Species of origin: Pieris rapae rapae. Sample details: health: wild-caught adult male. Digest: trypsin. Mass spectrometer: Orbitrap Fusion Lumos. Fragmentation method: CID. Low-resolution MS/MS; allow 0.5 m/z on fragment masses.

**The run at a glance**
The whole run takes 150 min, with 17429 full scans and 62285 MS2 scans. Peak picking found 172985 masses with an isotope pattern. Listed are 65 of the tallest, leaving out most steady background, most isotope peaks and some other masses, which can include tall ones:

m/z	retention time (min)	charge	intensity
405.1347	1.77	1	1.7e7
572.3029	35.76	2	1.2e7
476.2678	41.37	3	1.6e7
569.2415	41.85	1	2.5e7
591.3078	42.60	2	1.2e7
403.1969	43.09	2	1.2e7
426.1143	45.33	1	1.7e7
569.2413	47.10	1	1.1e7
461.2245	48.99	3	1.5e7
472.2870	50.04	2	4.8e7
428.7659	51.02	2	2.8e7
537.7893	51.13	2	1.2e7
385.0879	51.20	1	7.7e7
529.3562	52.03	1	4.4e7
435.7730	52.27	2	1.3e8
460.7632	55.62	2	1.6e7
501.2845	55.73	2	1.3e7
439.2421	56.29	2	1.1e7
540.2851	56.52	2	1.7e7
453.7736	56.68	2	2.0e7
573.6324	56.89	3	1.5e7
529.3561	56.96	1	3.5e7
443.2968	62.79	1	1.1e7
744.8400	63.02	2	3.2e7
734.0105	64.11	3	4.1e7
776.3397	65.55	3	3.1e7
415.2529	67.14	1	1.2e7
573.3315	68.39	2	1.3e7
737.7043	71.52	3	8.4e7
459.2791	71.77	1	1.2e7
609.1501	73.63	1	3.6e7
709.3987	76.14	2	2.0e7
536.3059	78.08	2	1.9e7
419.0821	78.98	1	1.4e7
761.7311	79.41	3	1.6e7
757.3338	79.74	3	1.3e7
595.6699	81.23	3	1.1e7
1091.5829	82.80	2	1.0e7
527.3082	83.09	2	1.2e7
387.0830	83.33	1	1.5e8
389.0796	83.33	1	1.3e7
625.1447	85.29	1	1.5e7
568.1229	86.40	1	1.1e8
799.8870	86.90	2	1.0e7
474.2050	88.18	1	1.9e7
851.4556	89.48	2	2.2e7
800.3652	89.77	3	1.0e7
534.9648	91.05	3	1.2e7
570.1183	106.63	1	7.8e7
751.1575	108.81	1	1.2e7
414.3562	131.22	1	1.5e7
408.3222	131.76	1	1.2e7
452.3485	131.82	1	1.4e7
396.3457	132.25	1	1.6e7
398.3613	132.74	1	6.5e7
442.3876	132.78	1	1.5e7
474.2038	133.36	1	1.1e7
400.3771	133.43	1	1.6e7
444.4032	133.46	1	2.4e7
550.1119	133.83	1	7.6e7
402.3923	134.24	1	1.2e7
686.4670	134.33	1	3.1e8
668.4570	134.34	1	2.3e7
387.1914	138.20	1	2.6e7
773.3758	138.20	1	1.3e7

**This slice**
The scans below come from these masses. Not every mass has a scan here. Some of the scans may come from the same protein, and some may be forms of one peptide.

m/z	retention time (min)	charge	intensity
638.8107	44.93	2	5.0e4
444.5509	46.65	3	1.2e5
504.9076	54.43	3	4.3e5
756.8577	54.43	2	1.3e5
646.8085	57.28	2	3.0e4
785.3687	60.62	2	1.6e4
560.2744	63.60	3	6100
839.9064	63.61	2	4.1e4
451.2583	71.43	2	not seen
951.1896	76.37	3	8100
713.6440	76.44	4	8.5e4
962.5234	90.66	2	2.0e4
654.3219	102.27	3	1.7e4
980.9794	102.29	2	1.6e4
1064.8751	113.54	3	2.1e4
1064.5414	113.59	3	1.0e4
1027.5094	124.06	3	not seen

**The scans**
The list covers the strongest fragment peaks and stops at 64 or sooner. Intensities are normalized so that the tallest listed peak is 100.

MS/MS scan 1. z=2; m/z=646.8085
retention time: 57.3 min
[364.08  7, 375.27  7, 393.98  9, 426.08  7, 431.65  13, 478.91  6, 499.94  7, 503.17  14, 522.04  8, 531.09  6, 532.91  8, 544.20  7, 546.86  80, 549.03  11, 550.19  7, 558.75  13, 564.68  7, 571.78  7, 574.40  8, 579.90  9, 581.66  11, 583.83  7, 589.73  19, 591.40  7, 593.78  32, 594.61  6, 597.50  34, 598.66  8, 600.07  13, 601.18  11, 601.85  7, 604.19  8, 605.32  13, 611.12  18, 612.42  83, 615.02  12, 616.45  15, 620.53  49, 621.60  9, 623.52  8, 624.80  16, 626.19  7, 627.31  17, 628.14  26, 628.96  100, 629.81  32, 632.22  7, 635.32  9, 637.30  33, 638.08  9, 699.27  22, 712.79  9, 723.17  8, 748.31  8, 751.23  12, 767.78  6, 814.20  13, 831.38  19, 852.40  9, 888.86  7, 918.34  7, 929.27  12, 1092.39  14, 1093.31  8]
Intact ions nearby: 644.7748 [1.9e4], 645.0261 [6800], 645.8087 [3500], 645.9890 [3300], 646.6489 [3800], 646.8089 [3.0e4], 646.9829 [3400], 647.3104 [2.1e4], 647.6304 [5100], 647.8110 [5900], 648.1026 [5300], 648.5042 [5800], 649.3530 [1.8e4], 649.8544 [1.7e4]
Peptide call: SIYDDPVGAAER (prob. 0.99)
Annotation: 546.86 y10++ | 699.27 y7+ | 1092.39 y10+ | 503.17 y5+ | 814.20 y8+ | 929.27 y9+ | 1093.31 y10+ iso1 | 364.08 b3+ | 375.27 y3+ | 918.34 b9+

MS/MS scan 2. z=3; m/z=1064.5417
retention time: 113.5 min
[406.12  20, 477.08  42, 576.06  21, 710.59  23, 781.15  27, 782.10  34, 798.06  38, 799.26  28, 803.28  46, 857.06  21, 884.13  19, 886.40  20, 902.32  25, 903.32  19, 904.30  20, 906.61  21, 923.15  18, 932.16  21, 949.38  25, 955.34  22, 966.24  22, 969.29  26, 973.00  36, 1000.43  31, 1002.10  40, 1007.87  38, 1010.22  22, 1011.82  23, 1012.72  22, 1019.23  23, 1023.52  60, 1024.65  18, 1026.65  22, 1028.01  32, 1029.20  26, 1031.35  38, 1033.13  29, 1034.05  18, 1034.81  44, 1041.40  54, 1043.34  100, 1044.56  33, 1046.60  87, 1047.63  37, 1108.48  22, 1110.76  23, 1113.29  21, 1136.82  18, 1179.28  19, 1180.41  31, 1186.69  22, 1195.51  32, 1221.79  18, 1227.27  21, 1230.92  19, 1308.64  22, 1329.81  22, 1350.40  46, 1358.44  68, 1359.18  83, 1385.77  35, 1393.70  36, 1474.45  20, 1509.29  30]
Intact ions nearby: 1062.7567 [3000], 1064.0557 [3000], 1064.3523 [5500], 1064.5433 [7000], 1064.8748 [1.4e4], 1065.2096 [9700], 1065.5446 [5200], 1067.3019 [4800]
Peptide call: KNYNTDLIESLELQNMLQAAVQVVAC(cam)AR (prob. 0.65); else KNFNTDLIESLELQNM(ox)LQAAVQVVAC(cam)AR (prob. 0.25)
Annotation under the best match: 1358.44 b24++ | 803.28 y7+ | 477.08 y4+ | 1007.87 y18++ | 1393.70 y25++ or b25++ | 1195.51 b21++ | 1509.29 b27++ | 902.32 y8+ | 1010.22 b17++ | 955.34 y9-H2O+ | 1308.64 b23++ | 576.06 y5+ | 406.12 y3+ or b3+ | 886.40 y16++

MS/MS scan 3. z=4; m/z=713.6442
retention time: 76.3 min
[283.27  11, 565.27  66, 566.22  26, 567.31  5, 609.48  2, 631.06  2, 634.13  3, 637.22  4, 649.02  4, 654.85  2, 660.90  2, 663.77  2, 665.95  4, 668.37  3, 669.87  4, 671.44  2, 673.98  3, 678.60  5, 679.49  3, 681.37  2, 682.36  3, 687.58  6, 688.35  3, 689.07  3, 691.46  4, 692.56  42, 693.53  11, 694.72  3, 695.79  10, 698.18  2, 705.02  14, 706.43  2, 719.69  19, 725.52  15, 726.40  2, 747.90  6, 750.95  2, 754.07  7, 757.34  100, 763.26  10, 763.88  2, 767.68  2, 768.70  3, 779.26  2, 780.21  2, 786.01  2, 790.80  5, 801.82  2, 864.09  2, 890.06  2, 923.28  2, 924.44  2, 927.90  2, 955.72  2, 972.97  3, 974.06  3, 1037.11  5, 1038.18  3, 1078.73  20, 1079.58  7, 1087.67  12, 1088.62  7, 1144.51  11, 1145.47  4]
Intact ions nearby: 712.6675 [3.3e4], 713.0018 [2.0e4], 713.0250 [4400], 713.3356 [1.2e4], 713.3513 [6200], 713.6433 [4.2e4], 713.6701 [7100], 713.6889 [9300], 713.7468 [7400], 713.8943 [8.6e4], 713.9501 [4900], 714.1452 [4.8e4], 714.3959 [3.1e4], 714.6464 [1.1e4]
Peptide call: VTISYRPVIDKTLDDEVQTIPPVPR (prob. 0.90)
Annotation: 565.27 y5+ | 566.22 y5+ iso1 | 1078.73 b19-H2O++ | 725.52 b19+++ | 1087.67 b19++ | 1144.51 b10+ or y20++ | 283.27 y5++ | 763.26 b20+++ | 687.58 b12++ | 1037.11 b18++ | 972.97 b17++

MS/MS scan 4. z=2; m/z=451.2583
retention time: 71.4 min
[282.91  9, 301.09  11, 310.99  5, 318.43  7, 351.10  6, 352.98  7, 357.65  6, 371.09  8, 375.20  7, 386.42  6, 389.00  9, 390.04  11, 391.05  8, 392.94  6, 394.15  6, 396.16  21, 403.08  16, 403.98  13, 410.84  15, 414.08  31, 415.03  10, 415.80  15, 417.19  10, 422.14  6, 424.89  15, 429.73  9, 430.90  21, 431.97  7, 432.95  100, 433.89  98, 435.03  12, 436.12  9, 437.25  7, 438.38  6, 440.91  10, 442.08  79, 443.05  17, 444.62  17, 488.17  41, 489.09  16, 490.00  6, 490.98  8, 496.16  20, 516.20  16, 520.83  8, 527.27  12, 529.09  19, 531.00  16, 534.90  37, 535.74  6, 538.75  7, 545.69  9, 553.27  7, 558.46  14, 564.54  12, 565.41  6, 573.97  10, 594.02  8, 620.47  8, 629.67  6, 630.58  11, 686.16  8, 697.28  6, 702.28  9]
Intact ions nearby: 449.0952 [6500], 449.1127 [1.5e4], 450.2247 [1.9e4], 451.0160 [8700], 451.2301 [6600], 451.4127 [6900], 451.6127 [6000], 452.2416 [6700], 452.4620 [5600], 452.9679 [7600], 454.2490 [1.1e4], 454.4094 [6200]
Peptide call: no peptide assigned

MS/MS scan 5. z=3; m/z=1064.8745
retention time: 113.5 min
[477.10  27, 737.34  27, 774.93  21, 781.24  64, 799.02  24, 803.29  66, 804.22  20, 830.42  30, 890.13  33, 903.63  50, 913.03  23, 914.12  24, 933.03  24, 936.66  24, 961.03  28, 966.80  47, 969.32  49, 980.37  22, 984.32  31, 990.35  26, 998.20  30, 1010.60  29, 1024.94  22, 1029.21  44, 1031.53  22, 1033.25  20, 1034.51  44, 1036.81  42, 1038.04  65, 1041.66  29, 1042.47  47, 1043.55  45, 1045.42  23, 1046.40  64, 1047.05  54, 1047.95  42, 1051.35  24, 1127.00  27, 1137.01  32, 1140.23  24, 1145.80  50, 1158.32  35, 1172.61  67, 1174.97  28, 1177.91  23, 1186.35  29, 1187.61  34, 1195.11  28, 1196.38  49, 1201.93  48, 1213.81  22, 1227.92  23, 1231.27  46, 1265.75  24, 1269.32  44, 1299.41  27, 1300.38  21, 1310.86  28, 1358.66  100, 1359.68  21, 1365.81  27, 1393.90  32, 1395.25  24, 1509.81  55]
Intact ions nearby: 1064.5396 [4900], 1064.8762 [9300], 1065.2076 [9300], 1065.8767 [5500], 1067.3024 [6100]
Peptide call: no peptide assigned

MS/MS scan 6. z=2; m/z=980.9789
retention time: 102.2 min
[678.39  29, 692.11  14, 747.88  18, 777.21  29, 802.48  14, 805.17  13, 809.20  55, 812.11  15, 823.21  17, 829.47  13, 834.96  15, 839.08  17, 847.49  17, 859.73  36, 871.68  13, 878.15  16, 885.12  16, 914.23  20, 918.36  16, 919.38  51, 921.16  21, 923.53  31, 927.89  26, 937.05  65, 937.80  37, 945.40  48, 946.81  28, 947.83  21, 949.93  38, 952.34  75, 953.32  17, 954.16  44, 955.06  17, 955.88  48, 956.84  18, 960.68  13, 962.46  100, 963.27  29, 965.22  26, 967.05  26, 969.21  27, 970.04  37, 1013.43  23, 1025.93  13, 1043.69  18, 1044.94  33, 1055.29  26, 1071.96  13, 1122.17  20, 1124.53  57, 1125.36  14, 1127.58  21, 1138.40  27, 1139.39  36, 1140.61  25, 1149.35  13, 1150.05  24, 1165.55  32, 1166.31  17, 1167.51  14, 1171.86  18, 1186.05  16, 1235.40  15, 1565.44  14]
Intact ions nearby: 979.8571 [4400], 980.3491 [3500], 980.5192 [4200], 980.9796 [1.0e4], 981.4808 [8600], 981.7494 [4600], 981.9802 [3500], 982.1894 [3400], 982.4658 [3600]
Peptide call: MYTAENIFTLVSDVETK (prob. 0.90)
Annotation: 952.34 b8-H2O+ | 970.04 b8+ | 678.39 y6+ | 777.21 y7+ | 1138.40 y10+ | 747.88 y13++ | 823.21 b7+ | 953.32 b8-H2O+ iso1 | 692.11 b6-H2O+ | 805.17 b7-H2O+

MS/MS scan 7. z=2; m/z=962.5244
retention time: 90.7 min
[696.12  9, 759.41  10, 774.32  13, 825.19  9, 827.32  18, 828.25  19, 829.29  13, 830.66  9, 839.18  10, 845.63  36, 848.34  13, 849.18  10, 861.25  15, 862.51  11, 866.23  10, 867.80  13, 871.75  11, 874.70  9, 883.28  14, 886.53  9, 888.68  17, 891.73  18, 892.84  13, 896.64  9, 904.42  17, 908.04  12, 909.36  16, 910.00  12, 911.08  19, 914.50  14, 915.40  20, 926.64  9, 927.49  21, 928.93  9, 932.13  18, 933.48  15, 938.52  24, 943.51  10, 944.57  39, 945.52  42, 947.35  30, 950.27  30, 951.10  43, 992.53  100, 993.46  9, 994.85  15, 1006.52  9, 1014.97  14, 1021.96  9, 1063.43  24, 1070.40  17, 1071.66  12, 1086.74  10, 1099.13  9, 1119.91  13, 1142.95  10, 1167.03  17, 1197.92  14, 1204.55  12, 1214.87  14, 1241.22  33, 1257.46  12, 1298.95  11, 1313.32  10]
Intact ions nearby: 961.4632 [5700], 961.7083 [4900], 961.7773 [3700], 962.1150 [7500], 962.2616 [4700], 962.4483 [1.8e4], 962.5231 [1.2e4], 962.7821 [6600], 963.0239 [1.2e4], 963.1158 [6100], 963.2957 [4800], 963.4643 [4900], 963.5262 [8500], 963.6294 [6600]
Peptide call: AYPITDLSAPIVDPLNPK (prob. 0.50); else something unlisted (prob. 0.50)
Annotation: 992.53 y9+ | 845.63 y16++ | 1063.43 y10+ | 861.25 b8+ | 774.32 b7+ | 993.46 y9+ iso1

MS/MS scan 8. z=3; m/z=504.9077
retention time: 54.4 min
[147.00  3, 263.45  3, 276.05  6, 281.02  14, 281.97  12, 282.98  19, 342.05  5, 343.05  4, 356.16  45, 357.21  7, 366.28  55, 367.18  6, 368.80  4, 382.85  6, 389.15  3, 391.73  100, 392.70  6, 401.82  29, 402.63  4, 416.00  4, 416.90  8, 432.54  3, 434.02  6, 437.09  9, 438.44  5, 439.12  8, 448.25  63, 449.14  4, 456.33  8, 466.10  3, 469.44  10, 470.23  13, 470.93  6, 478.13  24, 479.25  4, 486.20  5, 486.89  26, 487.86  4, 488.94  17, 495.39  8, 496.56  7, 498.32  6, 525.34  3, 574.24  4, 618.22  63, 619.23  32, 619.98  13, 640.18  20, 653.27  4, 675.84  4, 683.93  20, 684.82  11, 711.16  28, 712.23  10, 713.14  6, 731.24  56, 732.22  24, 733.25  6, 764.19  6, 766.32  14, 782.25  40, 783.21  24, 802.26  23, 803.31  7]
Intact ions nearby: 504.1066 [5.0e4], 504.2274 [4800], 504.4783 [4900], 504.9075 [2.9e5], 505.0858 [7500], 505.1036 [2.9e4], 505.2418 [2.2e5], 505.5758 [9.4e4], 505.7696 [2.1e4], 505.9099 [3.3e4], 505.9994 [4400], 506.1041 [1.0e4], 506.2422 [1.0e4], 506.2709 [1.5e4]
Peptide call: HNIC(cam)DAAIDNLEK (prob. 0.99)
Annotation: 391.73 b7++ | 618.22 y5+ | 448.25 b8++ | 731.24 y6+ | 366.28 y6++ | 356.16 b6++ | 782.25 b7+ | 401.82 y7++ | 711.16 b6+ | 783.21 b7+ iso1 | 732.22 y6+ iso1 | 802.26 y7+ | 683.93 b12++ | 640.18 b5+ | 712.23 b6+ iso1 | 437.09 y8++ | 803.31 y7+ iso1 | 276.05 y2+ | 764.19 b7-H2O+ | 147.00 y1+ | 389.15 y3+

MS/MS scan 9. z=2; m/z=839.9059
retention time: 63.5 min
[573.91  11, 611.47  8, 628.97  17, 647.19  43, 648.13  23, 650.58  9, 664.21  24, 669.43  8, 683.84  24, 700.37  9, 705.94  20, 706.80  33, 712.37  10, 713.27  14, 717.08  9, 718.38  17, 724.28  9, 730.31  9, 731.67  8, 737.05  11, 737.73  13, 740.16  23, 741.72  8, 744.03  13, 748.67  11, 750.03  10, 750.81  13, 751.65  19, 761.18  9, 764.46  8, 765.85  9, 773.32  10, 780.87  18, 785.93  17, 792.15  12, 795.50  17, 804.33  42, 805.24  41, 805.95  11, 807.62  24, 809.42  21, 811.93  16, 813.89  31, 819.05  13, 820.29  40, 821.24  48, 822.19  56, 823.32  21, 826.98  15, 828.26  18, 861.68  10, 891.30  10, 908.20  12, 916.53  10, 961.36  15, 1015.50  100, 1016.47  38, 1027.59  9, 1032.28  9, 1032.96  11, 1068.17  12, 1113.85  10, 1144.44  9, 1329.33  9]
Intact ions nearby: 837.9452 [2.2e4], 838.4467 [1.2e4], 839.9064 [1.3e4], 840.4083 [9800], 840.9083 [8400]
Peptide call: AENYGEPEAAPLYVR (prob. 0.99)
Annotation: 1015.50 y9+ | 647.19 y5+ or b6-NH3+ | 804.33 y14++ | 1016.47 y9+ iso1 | 664.21 b6+ | 718.38 y6+ | 961.36 b9+ | 700.37 y6-H2O+ | 761.18 b7+ | 1144.44 y10+ | 1032.28 b10+

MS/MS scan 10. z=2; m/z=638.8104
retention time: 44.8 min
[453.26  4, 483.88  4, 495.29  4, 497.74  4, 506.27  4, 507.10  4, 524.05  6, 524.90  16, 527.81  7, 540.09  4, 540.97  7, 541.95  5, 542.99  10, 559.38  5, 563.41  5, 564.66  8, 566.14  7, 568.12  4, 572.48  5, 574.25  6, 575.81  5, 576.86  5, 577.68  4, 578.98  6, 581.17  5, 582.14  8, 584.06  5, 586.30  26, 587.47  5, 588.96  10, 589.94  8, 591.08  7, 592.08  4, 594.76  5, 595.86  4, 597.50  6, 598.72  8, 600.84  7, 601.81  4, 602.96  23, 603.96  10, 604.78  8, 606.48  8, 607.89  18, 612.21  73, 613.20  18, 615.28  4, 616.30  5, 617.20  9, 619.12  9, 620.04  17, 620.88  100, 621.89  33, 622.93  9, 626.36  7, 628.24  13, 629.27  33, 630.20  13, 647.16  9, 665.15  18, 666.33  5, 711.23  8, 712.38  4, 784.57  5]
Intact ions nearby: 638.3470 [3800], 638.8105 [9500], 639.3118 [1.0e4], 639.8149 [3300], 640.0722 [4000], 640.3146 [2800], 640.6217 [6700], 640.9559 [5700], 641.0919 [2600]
Peptide call: YTTEAVPGPADR (prob. 0.25); else something unlisted (prob. 0.75)
Annotation: 612.21 y6+ | 613.20 y6+ iso1 | 665.15 b6+ | 647.16 b6-H2O+ | 711.23 y7+ | 566.14 b5+ | 666.33 b6+ iso1 | 712.38 y7+ iso1

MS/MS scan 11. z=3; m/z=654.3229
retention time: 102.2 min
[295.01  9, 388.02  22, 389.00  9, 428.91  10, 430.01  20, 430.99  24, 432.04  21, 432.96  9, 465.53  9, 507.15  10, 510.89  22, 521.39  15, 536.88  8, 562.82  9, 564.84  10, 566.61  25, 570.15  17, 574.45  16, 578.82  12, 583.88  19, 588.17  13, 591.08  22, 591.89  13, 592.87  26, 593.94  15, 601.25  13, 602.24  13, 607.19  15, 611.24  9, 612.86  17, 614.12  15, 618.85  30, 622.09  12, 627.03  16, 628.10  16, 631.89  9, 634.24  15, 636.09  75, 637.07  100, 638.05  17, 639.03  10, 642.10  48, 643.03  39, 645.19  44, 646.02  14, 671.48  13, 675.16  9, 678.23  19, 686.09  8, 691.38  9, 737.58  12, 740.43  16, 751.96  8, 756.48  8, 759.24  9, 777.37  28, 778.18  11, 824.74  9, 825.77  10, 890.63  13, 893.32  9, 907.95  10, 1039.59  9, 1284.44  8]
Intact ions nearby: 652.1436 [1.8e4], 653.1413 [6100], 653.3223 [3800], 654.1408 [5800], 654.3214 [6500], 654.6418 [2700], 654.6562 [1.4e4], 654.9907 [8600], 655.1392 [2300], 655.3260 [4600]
Peptide call: MYTAENIFTLVSDVETK (prob. 0.90)
Annotation: 642.10 b11++ | 777.37 y7+ | 592.87 b10++ | 591.08 y5+ | 583.88 b10-H2O++ | 678.23 y6+ | 570.15 y10++ | 778.18 y7+ iso1 | 907.95 b16++ | 295.01 b2+ | 759.24 y7-H2O+ | 686.09 b12++

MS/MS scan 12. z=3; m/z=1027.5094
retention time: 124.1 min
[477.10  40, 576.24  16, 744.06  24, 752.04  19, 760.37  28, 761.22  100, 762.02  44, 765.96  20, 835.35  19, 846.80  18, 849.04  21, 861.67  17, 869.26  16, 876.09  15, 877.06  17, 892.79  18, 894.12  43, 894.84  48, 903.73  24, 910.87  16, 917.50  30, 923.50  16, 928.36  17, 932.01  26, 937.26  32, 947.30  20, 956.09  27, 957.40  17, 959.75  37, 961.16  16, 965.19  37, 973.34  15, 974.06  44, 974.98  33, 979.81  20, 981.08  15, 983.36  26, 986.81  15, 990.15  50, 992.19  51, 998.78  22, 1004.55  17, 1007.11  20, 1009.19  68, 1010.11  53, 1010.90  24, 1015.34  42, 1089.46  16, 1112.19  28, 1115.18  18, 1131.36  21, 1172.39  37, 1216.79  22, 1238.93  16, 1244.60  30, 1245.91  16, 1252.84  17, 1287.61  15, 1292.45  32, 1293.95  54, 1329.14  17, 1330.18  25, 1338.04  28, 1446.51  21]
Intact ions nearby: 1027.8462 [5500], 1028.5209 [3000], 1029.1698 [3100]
Peptide call: NYNTDLIESLELQNM(ox)LQAAVQVVAC(cam)AR as its M+1 isotope (prob. 0.40); else something unlisted (prob. 0.60)
Annotation: 1293.95 y23++ | 894.84 y16++ | 1015.34 y18++ | 477.10 y4+ | 1172.39 y11+ | 1292.45 b11+ | 1338.04 b24++ | 1252.84 b22++ | 576.24 y5+ | 1089.46 b19++ | 973.34 y9+

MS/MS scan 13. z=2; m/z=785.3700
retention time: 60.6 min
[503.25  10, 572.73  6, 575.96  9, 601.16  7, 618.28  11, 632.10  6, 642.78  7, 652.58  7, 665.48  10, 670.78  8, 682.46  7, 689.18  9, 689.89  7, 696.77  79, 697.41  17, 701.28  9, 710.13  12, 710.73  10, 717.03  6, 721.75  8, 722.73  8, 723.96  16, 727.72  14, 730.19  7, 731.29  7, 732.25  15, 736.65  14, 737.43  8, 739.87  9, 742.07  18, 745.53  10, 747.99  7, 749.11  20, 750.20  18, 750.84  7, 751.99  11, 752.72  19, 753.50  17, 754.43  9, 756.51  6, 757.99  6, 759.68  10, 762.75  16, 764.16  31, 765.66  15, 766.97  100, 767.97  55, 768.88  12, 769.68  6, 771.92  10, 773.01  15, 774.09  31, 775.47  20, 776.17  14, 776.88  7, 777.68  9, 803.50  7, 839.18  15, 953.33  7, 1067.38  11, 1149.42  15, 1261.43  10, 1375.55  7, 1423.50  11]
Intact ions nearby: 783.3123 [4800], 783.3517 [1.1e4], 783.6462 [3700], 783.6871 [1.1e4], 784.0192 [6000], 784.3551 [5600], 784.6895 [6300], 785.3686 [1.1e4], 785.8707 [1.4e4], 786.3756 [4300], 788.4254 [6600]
Against scan 8, this peptide measures about 57.02 Da heavier. Recurring here: that scan's y5+ and y6+. Shifted by that mass: scan 8's b7+ to 839.18.
Peptide call: (cam)-HNIC(cam)DAAIDNLEK (prob. 0.70); else something unlisted (prob. 0.30)
Annotation: 839.18 b7+ | 776.17 p-H2O++ | 1423.50 b12+ | 618.28 y5+ | 1067.38 b9+ | 1261.43 y11+ | 503.25 y4+ | 731.29 y6+ | 1375.55 y12+ | 601.16 y5-NH3+

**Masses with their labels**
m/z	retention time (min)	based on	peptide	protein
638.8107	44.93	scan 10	YTTEAVPGPADR (only a guess)	Cilia- and flagella-associated protein 161 (A0A821P003), if the peptide is right
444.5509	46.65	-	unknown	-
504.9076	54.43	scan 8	HNIC(cam)DAAIDNLEK	Succinate dehydrogenase [ubiquinone] flavoprotein subunit, mitochondrial (A0A9P0TV30)
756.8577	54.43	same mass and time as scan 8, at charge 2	HNIC(cam)DAAIDNLEK	Succinate dehydrogenase [ubiquinone] flavoprotein subunit, mitochondrial (A0A9P0TV30)
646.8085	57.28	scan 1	SIYDDPVGAAER	Myofilin (A0A9P0TN99)
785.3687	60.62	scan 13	(cam)-HNIC(cam)DAAIDNLEK (uncertain)	Succinate dehydrogenase [ubiquinone] flavoprotein subunit, mitochondrial (A0A9P0TV30), if the peptide is right
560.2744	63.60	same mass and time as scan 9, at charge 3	AENYGEPEAAPLYVR	Cilia- and flagella-associated protein 161 (A0A821P003)
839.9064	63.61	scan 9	AENYGEPEAAPLYVR	Cilia- and flagella-associated protein 161 (A0A821P003)
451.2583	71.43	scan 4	unknown	-
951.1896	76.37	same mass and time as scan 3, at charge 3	VTISYRPVIDKTLDDEVQTIPPVPR	Succinate dehydrogenase [ubiquinone] flavoprotein subunit, mitochondrial (A0A9P0TV30)
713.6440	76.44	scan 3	VTISYRPVIDKTLDDEVQTIPPVPR	Succinate dehydrogenase [ubiquinone] flavoprotein subunit, mitochondrial (A0A9P0TV30)
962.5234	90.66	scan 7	AYPITDLSAPIVDPLNPK (uncertain)	Myofilin (A0A9P0TN99), if the peptide is right
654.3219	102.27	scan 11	MYTAENIFTLVSDVETK	Cilia- and flagella-associated protein 161 (A0A821P003)
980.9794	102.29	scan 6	MYTAENIFTLVSDVETK	Cilia- and flagella-associated protein 161 (A0A821P003)
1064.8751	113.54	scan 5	unknown	-
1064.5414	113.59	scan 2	KNYNTDLIESLELQNMLQAAVQVVAC(cam)AR (uncertain)	Succinate dehydrogenase [ubiquinone] flavoprotein subunit, mitochondrial (A0A9P0TV30), if the peptide is right
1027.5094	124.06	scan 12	NYNTDLIESLELQNM(ox)LQAAVQVVAC(cam)AR as its M+1 isotope (only a guess)	Succinate dehydrogenase [ubiquinone] flavoprotein subunit, mitochondrial (A0A9P0TV30), if the peptide is right

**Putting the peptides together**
- Scans 3 and 8: 2 peptides of Succinate dehydrogenase [ubiquinone] flavoprotein subunit, mitochondrial (PIBRA_LOCUS14435, A0A9P0TV30, Pieris brassicae). These scans cover residues 469-481 and 620-644 of its 646 residues. Scans 2, 12 and 13 may belong here too.
- Scans 6, 9 and 11: 2 peptides of Cilia- and flagella-associated protein 161 (PMACD_LOCUS2988, A0A821P003, Pieris macdunnoughi). These scans cover residues 148-162 and 253-269 of its 272 residues. Scan 10 may belong here too.